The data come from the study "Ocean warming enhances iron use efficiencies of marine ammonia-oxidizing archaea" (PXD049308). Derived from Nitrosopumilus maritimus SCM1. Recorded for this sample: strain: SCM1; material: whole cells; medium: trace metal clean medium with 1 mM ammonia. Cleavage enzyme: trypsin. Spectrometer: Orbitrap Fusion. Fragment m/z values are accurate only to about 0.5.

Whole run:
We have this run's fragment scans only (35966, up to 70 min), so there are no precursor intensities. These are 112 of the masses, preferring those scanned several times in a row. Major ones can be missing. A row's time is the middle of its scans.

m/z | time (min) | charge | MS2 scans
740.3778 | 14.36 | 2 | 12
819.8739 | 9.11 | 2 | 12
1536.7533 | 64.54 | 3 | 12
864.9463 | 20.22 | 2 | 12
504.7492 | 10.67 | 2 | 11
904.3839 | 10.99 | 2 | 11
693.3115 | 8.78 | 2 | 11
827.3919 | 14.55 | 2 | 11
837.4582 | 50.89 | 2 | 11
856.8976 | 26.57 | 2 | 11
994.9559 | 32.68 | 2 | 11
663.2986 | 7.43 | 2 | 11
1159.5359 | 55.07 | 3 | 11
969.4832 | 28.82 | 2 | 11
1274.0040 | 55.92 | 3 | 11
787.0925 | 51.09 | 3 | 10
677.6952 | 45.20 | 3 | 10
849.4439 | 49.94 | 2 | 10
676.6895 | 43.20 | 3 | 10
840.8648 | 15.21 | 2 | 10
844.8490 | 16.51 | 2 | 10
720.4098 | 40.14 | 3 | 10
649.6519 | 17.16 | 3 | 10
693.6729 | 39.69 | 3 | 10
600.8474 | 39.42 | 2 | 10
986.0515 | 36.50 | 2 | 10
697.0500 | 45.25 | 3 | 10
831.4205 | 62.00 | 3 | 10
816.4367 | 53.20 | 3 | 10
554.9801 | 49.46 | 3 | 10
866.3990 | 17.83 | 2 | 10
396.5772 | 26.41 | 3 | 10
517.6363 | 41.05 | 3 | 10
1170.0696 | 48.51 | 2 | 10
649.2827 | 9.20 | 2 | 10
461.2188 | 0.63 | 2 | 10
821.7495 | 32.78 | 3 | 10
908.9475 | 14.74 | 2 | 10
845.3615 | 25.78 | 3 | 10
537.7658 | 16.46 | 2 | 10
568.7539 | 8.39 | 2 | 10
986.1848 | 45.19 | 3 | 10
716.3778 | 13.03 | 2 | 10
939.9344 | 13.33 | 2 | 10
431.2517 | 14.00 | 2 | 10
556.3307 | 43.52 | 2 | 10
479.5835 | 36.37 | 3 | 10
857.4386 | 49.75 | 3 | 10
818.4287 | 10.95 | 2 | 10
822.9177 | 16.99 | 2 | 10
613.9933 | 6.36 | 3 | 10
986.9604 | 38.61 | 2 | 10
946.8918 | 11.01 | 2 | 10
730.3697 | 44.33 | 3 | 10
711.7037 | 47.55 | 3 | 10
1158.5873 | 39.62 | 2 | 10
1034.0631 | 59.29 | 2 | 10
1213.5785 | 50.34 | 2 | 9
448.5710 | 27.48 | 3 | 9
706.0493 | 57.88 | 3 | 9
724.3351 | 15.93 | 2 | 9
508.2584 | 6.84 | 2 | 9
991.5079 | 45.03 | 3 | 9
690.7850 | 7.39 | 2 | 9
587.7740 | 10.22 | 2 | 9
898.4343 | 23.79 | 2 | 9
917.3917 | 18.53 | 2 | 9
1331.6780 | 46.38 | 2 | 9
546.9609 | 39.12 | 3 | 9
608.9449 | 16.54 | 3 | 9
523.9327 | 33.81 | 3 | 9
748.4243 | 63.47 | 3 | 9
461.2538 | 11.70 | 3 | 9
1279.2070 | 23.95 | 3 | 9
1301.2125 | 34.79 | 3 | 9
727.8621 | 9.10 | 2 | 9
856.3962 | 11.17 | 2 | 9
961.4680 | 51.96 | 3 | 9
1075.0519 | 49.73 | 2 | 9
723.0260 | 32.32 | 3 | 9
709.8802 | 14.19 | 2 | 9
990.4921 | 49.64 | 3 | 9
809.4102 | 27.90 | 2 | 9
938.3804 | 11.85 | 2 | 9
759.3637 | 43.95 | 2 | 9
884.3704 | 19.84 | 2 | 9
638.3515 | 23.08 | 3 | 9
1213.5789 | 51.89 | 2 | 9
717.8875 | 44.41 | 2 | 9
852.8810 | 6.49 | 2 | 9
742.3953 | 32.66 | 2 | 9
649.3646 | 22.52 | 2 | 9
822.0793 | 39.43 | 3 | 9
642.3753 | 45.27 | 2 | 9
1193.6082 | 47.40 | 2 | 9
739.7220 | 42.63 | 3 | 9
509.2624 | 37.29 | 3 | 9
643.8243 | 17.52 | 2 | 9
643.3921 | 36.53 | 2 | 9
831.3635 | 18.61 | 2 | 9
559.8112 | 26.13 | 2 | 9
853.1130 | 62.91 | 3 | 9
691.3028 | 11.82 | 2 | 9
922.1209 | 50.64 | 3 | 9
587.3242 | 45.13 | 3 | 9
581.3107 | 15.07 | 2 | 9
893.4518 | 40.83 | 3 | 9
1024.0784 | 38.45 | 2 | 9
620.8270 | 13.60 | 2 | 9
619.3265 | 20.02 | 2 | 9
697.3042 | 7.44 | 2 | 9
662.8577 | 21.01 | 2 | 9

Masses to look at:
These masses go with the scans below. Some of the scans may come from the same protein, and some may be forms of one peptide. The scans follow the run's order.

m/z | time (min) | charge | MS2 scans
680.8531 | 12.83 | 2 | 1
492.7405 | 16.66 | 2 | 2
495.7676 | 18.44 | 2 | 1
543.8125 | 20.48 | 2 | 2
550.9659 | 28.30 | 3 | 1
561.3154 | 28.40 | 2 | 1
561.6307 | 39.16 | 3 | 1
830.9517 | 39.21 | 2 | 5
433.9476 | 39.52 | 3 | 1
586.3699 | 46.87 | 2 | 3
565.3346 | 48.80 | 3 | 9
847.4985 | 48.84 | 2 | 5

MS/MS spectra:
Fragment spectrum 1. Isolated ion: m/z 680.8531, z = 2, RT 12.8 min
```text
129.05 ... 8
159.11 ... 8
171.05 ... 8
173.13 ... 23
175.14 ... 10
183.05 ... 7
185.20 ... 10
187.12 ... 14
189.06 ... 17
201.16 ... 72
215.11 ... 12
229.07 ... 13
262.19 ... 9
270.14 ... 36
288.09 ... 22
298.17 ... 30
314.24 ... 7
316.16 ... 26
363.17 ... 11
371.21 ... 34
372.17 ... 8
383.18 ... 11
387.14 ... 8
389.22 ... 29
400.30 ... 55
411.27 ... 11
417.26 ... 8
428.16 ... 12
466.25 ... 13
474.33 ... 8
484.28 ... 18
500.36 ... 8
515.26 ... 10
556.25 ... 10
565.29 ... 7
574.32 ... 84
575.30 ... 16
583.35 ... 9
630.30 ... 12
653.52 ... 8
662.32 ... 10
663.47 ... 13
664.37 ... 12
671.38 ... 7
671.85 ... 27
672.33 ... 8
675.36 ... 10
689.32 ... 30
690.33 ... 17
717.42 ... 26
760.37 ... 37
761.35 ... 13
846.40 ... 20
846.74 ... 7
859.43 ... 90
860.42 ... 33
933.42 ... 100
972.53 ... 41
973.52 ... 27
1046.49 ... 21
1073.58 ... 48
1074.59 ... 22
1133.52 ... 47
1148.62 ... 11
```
Best hit: TSVTIVADPNTDK
Estimated probability: 99%
Peak annotations: 262.19 -> y2, 363.17 -> y3, 574.32 -> y5, 689.32 -> y6, 760.37 -> y7, 859.43 -> y8, 972.53 -> y9, 1073.58 -> y10, 630.30 -> y12^2, 189.06 -> b2, 288.09 -> b3, 389.22 -> b4, 129.05 -> y1-H2O, 556.25 -> y5-H2O, 671.38 -> y6-H2O, 171.05 -> b2-H2O, 270.14 -> b3-H2O, 371.21 -> b4-H2O, 484.28 -> b5-H2O, 583.35 -> b6-H2O, 474.33 -> a5, 671.85 -> precursor-H2O^2, 372.17 -> b4-H2O M+1, 575.30 -> y5 M+1, 690.33 -> y6 M+1, 761.35 -> y7 M+1, 860.42 -> y8 M+1, 973.52 -> y9 M+1, 1074.59 -> y10 M+1

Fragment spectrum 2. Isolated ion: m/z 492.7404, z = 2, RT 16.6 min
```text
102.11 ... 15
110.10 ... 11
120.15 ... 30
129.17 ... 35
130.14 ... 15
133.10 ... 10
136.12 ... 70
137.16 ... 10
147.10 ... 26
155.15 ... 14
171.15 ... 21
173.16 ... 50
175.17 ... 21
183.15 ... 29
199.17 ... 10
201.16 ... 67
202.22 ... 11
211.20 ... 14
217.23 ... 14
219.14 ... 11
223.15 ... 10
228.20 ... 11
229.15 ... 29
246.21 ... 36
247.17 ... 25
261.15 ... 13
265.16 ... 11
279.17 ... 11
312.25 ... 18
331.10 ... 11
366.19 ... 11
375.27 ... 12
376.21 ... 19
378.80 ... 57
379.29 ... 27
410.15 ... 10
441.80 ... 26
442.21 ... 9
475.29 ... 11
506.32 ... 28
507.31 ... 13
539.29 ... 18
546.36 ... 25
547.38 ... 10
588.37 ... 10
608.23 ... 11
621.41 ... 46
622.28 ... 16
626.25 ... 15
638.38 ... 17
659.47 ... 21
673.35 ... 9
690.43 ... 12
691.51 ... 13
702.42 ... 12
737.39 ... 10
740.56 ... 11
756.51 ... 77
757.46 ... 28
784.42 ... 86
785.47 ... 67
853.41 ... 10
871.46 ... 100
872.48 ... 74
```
Best hit: LSYDMEVK
Estimated probability: 99%
Peak annotations: 147.10 -> y1, 246.21 -> y2, 375.27 -> y3, 506.32 -> y4, 621.41 -> y5, 784.42 -> y6, 871.46 -> y7, 201.16 -> b2, 129.17 -> y1-H2O, 228.20 -> y2-H2O, 853.41 -> y7-H2O, 183.15 -> b2-H2O, 173.16 -> a2, 136.12 -> imm(Y), 622.28 -> y5 M+1

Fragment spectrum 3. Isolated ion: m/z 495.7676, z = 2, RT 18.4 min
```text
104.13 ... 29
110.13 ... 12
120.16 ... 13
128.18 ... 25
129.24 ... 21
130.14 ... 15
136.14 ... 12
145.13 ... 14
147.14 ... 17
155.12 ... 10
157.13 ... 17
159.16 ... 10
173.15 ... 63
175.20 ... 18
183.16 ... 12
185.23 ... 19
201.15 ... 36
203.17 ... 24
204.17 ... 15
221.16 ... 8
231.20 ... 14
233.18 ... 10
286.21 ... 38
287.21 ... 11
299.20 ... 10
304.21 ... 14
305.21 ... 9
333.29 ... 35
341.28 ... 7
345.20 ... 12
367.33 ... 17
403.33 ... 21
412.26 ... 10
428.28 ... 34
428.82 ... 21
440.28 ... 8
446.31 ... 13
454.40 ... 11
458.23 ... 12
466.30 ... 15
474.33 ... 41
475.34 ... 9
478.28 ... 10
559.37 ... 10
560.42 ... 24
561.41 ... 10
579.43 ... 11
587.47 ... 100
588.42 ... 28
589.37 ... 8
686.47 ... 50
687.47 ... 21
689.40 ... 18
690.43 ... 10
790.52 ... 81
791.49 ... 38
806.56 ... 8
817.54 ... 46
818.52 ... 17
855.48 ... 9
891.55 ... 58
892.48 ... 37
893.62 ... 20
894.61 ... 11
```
Best hit: VTTENLWK
Estimated probability: 99%
Peak annotations: 147.14 -> y1, 333.29 -> y2, 446.31 -> y3, 560.42 -> y4, 689.40 -> y5, 790.52 -> y6, 891.55 -> y7, 201.15 -> b2, 428.28 -> y3-H2O, 183.16 -> b2-H2O, 173.15 -> a2, 403.33 -> a4, 159.16 -> imm(W), 561.41 -> y4 M+1, 690.43 -> y5 M+1, 791.49 -> y6 M+1, 892.48 -> y7 M+1

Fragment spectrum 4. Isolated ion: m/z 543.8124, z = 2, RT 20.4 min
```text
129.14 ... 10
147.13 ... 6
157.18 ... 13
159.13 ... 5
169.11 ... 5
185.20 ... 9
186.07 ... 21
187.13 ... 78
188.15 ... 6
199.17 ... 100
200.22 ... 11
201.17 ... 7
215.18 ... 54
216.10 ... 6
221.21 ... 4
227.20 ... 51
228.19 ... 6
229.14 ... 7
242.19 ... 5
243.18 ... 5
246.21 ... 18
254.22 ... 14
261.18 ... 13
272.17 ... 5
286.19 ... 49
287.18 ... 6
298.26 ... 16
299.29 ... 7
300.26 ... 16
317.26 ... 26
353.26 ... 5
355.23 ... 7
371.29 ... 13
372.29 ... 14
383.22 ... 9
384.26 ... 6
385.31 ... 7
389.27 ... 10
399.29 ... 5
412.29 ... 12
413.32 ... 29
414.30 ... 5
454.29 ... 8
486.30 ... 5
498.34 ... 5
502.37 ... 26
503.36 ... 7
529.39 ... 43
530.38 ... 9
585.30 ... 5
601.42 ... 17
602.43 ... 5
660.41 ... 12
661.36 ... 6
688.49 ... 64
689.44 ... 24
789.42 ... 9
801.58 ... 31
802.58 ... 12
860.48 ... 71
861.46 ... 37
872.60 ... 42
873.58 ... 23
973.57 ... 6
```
Best hit: DVALSVIQNK
Estimated probability: 99%
Peak annotations: 147.13 -> y1, 261.18 -> y2, 389.27 -> y3, 502.37 -> y4, 601.42 -> y5, 688.49 -> y6, 801.58 -> y7, 872.60 -> y8, 215.18 -> b2, 286.19 -> b3, 399.29 -> b4, 486.30 -> b5, 585.30 -> b6, 129.14 -> y1-H2O, 372.29 -> y3-NH3, 187.13 -> a2, 371.29 -> a4 or y3-H2O, 503.36 -> y4 M+1, 602.43 -> y5 M+1, 689.44 -> y6 M+1, 802.58 -> y7 M+1, 873.58 -> y8 M+1

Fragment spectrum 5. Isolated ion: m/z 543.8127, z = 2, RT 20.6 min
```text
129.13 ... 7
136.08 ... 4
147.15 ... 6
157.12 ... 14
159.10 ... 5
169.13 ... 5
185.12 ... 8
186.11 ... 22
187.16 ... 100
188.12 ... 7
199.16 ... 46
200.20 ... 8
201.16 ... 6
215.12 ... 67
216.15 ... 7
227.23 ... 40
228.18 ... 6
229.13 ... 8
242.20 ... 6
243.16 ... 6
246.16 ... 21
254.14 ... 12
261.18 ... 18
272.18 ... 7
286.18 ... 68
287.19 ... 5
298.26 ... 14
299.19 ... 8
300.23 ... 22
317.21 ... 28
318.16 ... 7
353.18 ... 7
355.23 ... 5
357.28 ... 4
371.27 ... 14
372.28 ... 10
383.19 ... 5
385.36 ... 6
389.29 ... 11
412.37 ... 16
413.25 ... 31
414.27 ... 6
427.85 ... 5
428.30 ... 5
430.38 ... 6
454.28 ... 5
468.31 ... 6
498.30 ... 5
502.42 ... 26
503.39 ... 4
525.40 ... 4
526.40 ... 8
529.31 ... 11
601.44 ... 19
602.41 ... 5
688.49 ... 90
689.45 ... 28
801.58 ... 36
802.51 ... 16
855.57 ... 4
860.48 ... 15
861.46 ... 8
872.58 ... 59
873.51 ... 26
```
The same precursor as scan 4 and at about the same time. Recurring here: scan 4's y1, y2, y3, y4, y5, y6, y7 and y8.
Best hit: DVALSVIQNK
Estimated probability: 99%
Peak annotations: 147.15 -> y1, 261.18 -> y2, 389.29 -> y3, 502.42 -> y4, 601.44 -> y5, 688.49 -> y6, 801.58 -> y7, 872.58 -> y8, 215.12 -> b2, 286.18 -> b3, 129.13 -> y1-H2O, 855.57 -> y8-NH3, 468.31 -> b5-H2O, 187.16 -> a2, 371.27 -> a4 or y3-H2O, 503.39 -> y4 M+1, 602.41 -> y5 M+1, 689.45 -> y6 M+1, 802.51 -> y7 M+1, 873.51 -> y8 M+1

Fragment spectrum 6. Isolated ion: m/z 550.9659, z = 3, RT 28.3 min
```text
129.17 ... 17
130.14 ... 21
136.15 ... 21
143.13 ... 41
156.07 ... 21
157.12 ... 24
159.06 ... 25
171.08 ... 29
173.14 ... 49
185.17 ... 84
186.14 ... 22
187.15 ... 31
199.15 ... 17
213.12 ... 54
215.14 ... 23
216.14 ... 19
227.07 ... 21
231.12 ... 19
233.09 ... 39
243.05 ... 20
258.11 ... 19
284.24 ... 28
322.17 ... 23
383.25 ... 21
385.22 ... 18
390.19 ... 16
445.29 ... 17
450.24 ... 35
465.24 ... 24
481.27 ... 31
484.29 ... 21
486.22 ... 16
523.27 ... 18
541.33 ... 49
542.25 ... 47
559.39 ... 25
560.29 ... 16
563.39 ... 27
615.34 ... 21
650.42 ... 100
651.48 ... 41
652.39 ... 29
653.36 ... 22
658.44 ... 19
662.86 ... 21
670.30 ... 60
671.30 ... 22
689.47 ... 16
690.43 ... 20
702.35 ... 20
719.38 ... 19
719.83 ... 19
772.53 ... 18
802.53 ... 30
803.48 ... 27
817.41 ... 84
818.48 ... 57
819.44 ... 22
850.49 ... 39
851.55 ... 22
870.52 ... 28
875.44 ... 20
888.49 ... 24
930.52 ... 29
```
Best hit: SVKDELESISITTTK
Estimated probability: 99%
Peak annotations: 450.24 -> y4, 563.39 -> y5, 650.42 -> y6, 850.49 -> y8, 187.15 -> b2, 559.39 -> b5, 888.49 -> b8, 702.35 -> b13^2, 129.17 -> y1-H2O, 130.14 -> y1-NH3, 231.12 -> y2-NH3, 541.33 -> b5-H2O, 159.06 -> a2, 651.48 -> y6 M+1, 851.55 -> y8 M+1

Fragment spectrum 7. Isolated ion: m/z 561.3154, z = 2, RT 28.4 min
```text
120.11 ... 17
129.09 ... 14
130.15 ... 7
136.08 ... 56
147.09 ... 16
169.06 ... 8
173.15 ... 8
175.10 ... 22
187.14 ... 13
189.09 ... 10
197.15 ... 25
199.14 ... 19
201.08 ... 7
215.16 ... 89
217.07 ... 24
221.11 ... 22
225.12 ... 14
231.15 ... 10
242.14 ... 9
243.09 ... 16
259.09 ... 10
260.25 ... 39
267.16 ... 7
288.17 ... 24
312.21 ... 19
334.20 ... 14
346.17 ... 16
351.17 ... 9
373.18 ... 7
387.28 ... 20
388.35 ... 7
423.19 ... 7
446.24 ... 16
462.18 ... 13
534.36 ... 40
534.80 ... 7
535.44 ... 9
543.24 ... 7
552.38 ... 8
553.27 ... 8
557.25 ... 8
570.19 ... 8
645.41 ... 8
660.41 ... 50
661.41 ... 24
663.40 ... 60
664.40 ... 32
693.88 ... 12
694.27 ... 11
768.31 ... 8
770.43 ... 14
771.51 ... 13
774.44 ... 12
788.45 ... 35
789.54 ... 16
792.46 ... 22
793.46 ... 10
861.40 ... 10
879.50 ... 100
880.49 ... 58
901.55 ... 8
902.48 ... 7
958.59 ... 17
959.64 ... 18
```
Best hit: YGLQTIADIK
Estimated probability: 99%
Peak annotations: 147.09 -> y1, 260.25 -> y2, 446.24 -> y4, 660.41 -> y6, 788.45 -> y7, 901.55 -> y8, 958.59 -> y9, 221.11 -> b2, 334.20 -> b3, 462.18 -> b4, 129.09 -> y1-H2O, 242.14 -> y2-H2O, 770.43 -> y7-H2O, 552.38 -> precursor-H2O^2, 661.41 -> y6 M+1, 789.54 -> y7 M+1

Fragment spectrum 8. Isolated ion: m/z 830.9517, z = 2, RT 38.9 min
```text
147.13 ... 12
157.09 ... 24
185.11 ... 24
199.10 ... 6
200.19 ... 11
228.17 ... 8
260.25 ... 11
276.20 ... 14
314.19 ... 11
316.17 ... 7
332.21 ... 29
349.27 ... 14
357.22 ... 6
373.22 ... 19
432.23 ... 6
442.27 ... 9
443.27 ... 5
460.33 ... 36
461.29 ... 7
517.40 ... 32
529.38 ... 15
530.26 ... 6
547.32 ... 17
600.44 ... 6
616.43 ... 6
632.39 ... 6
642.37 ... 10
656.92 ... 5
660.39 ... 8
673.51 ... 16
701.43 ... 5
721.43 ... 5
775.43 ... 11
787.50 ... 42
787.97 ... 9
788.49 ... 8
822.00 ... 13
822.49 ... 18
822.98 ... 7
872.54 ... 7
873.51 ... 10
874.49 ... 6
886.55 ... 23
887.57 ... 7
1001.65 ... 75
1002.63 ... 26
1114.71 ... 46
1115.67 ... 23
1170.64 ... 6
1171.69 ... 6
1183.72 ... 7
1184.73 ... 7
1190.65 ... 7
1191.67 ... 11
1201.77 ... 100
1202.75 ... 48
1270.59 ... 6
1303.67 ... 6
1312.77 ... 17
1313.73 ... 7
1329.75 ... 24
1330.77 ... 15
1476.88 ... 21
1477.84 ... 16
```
Best hit: SPFQSIDVNGVGSLIK
Estimated probability: 99%
Peak annotations: 147.13 -> y1, 260.25 -> y2, 373.22 -> y3, 460.33 -> y4, 517.40 -> y5, 616.43 -> y6, 673.51 -> y7, 787.50 -> y8, 886.55 -> y9, 1001.65 -> y10, 1114.71 -> y11, 1201.77 -> y12, 1329.75 -> y13, 1476.88 -> y14, 185.11 -> b2, 332.21 -> b3, 547.32 -> b5, 660.39 -> b6, 775.43 -> b7, 874.49 -> b8, 1312.77 -> y13-NH3, 314.19 -> b3-H2O, 442.27 -> b4-H2O, 529.38 -> b5-H2O, 642.37 -> b6-H2O, 1270.59 -> b13-H2O, 157.09 -> a2, 432.23 -> a4, 632.39 -> a6, 822.00 -> precursor-H2O^2, 461.29 -> y4 M+1, 887.57 -> y9 M+1, 1002.63 -> y10 M+1, 1115.67 -> y11 M+1, 1202.75 -> y12 M+1, 1313.73 -> y13-NH3 M+1, 1330.77 -> y13 M+1, 1477.84 -> y14 M+1

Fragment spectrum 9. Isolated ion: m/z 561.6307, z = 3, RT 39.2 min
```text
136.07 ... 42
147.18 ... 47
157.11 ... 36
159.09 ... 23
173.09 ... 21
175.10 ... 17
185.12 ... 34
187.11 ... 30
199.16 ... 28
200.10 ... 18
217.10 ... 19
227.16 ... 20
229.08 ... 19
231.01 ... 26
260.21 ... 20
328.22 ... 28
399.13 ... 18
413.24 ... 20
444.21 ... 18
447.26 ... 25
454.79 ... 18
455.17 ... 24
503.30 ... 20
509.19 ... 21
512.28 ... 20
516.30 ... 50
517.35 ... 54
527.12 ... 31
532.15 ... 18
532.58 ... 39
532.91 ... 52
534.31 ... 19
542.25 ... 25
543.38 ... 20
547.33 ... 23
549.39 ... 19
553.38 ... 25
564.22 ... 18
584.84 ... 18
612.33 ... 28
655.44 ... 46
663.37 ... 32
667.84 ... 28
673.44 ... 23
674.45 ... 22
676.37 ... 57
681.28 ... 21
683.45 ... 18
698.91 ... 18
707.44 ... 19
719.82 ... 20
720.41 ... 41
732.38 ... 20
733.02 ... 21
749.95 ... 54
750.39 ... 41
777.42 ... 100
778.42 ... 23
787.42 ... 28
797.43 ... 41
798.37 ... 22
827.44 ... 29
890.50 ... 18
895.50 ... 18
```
Relative to scan 8, this peptide measures about 21.98 Da heavier. The peaks in common include scan 8's b2, b5, y1, y2, y5, y7 and y8. Moved by the same mass: that scan's b7 to 797.43.
Best hit: SPFQSIDVNGVGSLIK plus a sodium ion in place of a proton (+21.982 Da), site not determined
Estimated probability: 90%
Peak annotations: 147.18 -> y1, 260.21 -> y2, 517.35 -> y5, 673.44 -> y7, 787.42 -> y8, 512.28 -> y10^2, 676.37 -> y13^2, 749.95 -> y14^2, 185.12 -> b2, 547.33 -> b5, 797.43 -> b7, 534.31 -> b10^2, 157.11 -> a2, 612.33 -> y12^2 or b12^2

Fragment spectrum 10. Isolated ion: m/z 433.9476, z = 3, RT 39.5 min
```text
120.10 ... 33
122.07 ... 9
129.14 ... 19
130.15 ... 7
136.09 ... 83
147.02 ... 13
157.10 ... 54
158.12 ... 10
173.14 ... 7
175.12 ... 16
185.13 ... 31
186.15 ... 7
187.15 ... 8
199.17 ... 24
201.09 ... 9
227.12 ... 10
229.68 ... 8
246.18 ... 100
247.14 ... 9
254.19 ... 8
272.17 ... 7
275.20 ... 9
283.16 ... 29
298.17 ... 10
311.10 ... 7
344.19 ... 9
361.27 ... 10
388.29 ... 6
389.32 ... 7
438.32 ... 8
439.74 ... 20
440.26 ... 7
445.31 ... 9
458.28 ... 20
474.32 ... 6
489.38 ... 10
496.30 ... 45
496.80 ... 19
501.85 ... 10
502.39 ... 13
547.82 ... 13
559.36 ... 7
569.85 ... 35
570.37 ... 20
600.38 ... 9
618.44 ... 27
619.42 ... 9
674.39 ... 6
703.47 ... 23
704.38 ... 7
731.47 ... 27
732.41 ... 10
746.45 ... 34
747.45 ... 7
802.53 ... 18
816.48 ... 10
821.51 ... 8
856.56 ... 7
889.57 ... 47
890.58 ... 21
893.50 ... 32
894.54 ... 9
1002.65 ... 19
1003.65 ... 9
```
Best hit: LAILSAIETLKK
Estimated probability: 99%
Peak annotations: 147.02 -> y1, 275.20 -> y2, 388.29 -> y3, 489.38 -> y4, 618.44 -> y5, 731.47 -> y6, 802.53 -> y7, 889.57 -> y8, 445.31 -> y8^2, 1002.65 -> y9, 501.85 -> y9^2, 185.13 -> b2, 298.17 -> b3, 129.14 -> y1-H2O, 600.38 -> y5-H2O, 157.10 -> a2, 619.42 -> y5 M+1, 732.41 -> y6 M+1, 890.58 -> y8 M+1, 1003.65 -> y9 M+1

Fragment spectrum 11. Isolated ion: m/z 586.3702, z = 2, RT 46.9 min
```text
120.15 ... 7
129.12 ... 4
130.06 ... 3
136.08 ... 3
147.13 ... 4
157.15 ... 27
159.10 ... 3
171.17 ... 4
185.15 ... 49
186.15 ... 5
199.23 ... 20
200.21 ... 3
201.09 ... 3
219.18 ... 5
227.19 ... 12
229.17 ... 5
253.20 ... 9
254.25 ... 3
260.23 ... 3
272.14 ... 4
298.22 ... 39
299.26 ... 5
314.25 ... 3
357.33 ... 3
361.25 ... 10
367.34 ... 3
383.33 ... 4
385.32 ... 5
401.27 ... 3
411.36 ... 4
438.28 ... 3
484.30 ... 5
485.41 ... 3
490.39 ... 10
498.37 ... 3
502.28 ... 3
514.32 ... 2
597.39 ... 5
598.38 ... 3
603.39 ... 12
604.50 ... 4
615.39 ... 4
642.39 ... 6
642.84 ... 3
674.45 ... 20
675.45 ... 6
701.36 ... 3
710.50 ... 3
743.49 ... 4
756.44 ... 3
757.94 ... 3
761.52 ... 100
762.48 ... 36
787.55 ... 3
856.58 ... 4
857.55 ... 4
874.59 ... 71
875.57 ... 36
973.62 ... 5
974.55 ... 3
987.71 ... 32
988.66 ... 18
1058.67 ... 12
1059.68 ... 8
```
Against scan 10, the neutral mass is about 128.10 Da lighter. The peaks in common include scan 10's b2, b3 and y1. Moved by the same mass: that scan's y3 to 260.23 (y2 here), y4 to 361.25 (y3 here), y5 to 490.39 (y4 here), y6 to 603.39 (y5 here), y7 to 674.45 (y6 here).
Best hit: LAILSAIETLK
Estimated probability: 99%
Peak annotations: 147.13 -> y1, 260.23 -> y2, 361.25 -> y3, 490.39 -> y4, 603.39 -> y5, 674.45 -> y6, 761.52 -> y7, 874.59 -> y8, 987.71 -> y9, 1058.67 -> y10, 185.15 -> b2, 298.22 -> b3, 411.36 -> b4, 498.37 -> b5, 129.12 -> y1-H2O, 743.49 -> y7-H2O, 856.58 -> y8-H2O, 157.15 -> a2, 383.33 -> a4, 604.50 -> y5 M+1, 675.45 -> y6 M+1, 762.48 -> y7 M+1, 875.57 -> y8 M+1, 988.66 -> y9 M+1, 1059.68 -> y10 M+1

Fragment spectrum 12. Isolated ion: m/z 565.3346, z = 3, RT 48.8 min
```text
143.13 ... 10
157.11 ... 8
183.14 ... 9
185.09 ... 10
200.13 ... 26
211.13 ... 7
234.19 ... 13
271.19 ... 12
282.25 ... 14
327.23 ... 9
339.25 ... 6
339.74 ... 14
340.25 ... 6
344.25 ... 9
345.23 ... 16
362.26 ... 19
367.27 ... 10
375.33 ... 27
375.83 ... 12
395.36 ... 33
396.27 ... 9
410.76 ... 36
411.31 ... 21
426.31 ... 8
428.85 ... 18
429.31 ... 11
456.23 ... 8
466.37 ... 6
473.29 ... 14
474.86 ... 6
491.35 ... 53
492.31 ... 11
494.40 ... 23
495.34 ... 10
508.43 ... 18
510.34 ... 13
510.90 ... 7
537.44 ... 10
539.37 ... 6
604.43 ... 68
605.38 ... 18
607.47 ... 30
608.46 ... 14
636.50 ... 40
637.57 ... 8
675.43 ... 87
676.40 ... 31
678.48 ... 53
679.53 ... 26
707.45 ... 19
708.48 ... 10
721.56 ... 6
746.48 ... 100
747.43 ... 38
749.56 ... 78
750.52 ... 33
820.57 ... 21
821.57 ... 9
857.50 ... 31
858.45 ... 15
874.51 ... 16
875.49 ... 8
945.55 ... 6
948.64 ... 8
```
Best hit: IPIAIVAAAQAAIEQSK
Estimated probability: 98%
Peak annotations: 234.19 -> y2, 362.26 -> y3, 491.35 -> y4, 604.43 -> y5, 675.43 -> y6, 746.48 -> y7, 874.51 -> y8, 945.55 -> y9, 211.13 -> b2, 395.36 -> b4, 508.43 -> b5, 607.47 -> b6, 678.48 -> b7, 749.56 -> b8, 375.33 -> b8^2, 820.57 -> b9, 410.76 -> b9^2, 948.64 -> b10, 474.86 -> b10^2, 510.34 -> b11^2, 344.25 -> y3-H2O, 345.23 -> y3-NH3, 183.14 -> a2, 721.56 -> a8, 473.29 -> y9^2 or y4-H2O, 396.27 -> b4 M+1, 492.31 -> y4 M+1, 605.38 -> y5 M+1, 608.46 -> b6 M+1, 676.40 -> y6 M+1, 679.53 -> b7 M+1, 747.43 -> y7 M+1, 750.52 -> b8 M+1, 821.57 -> b9 M+1, 875.49 -> y8 M+1

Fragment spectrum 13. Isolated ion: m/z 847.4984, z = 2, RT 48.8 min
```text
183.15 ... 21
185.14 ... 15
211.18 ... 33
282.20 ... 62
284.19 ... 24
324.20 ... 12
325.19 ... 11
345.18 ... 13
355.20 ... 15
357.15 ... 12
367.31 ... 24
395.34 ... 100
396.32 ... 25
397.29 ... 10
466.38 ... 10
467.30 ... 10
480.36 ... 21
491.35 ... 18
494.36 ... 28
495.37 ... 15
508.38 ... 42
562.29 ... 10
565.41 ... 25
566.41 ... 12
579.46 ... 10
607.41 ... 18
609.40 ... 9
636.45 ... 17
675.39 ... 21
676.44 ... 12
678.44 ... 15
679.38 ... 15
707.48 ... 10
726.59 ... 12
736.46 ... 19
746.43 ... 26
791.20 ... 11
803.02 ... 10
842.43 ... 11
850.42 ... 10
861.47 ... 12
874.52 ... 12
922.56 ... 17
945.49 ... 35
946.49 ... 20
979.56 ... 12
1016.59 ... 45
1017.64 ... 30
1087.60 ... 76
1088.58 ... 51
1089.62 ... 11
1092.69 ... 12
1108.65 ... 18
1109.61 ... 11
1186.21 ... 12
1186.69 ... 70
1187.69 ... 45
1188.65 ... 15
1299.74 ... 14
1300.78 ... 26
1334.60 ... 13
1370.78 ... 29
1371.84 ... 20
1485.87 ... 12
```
Same neutral mass as scan 12, at another charge and at about the same time. The peaks in common include scan 12's b5, b6, b7, y4, y6, y7, y8 and y9.
Best hit: IPIAIVAAAQAAIEQSK
Estimated probability: 99%
Peak annotations: 491.35 -> y4, 675.39 -> y6, 746.43 -> y7, 874.52 -> y8, 945.49 -> y9, 1016.59 -> y10, 1087.60 -> y11, 1186.69 -> y12, 1299.74 -> y13, 1370.78 -> y14, 791.20 -> y16^2, 211.18 -> b2, 324.20 -> b3, 395.34 -> b4, 508.38 -> b5, 607.41 -> b6, 678.44 -> b7, 345.18 -> y3-NH3, 183.15 -> a2, 367.31 -> a4, 480.36 -> a5, 579.46 -> a6, 396.32 -> b4 M+1, 676.44 -> y6 M+1, 946.49 -> y9 M+1, 1017.64 -> y10 M+1, 1088.58 -> y11 M+1, 1187.69 -> y12 M+1, 1371.84 -> y14 M+1

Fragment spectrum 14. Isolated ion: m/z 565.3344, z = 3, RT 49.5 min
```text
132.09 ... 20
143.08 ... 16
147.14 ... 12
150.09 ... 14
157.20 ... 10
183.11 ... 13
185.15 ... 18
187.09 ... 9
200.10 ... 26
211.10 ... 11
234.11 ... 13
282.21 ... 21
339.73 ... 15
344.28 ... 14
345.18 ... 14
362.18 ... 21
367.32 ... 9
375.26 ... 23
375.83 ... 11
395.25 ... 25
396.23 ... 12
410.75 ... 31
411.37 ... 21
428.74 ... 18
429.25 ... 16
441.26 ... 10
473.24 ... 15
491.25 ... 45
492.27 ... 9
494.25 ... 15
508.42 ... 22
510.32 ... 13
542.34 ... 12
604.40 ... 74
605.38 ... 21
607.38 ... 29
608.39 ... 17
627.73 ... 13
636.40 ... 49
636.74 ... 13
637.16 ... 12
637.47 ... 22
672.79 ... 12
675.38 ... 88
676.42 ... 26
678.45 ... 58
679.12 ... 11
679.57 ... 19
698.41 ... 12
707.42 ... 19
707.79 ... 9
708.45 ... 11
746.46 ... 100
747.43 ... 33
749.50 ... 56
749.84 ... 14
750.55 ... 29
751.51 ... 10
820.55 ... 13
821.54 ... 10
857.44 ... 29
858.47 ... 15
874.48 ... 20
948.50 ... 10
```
The same precursor as scan 12. Shared peaks include that scan's b11^2, y2, y3, y4, y5, y6, y7 and y8.
Best hit: IPIAIVAAAQAAIEQSK
Estimated probability: 98%
Peak annotations: 147.14 -> y1, 234.11 -> y2, 362.18 -> y3, 491.25 -> y4, 604.40 -> y5, 675.38 -> y6, 746.46 -> y7, 874.48 -> y8, 211.10 -> b2, 395.25 -> b4, 508.42 -> b5, 607.38 -> b6, 678.45 -> b7, 749.50 -> b8, 375.26 -> b8^2, 820.55 -> b9, 410.75 -> b9^2, 948.50 -> b10, 510.32 -> b11^2, 345.18 -> y3-NH3, 183.11 -> a2, 367.32 -> a4, 473.24 -> y9^2 or y4-H2O, 492.27 -> y4 M+1, 605.38 -> y5 M+1, 676.42 -> y6 M+1, 747.43 -> y7 M+1

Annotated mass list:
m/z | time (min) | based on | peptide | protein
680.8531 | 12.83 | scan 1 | TSVTIVADPNTDK | nadX
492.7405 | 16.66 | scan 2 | LSYDMEVK | Orotidine 5'-phosphate decarboxylase (A9A3Q2)
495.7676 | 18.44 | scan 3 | VTTENLWK | Orotidine 5'-phosphate decarboxylase (A9A3Q2)
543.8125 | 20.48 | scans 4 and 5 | DVALSVIQNK | nadX
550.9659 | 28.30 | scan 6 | SVKDELESISITTTK | nadX
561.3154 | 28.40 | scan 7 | YGLQTIADIK | Orotidine 5'-phosphate decarboxylase (A9A3Q2)
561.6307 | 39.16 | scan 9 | SPFQSIDVNGVGSLIK plus a sodium ion in place of a proton (+21.982 Da), site not determined | pyruvate, phosphate dikinase (A9A2D6)
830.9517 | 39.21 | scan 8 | SPFQSIDVNGVGSLIK | pyruvate, phosphate dikinase (A9A2D6)
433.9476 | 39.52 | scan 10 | LAILSAIETLKK | nadX
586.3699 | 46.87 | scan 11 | LAILSAIETLK | nadX
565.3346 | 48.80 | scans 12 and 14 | IPIAIVAAAQAAIEQSK | pyruvate, phosphate dikinase (A9A2D6)
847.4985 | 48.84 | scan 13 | IPIAIVAAAQAAIEQSK | pyruvate, phosphate dikinase (A9A2D6)

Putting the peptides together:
- Scans 1, 4, 5, 6, 10 and 11: 5 peptides of L-aspartate dehydrogenase (nadX, A9A1F7). These scans cover residues 79-88, 134-148, 207-219 and 251-262 of its 272 residues.
- Scans 2, 3 and 7: 3 peptides of Orotidine 5'-phosphate decarboxylase (Nmar_1418, A9A3Q2). These scans cover residues 74-83, 93-100 and 144-151 of its 246 residues.
- Scans 8, 9, 12, 13 and 14: 2 peptides of pyruvate, phosphate dikinase (Nmar_0951, A9A2D6). These scans cover residues 808-823 and 869-885 of its 887 residues.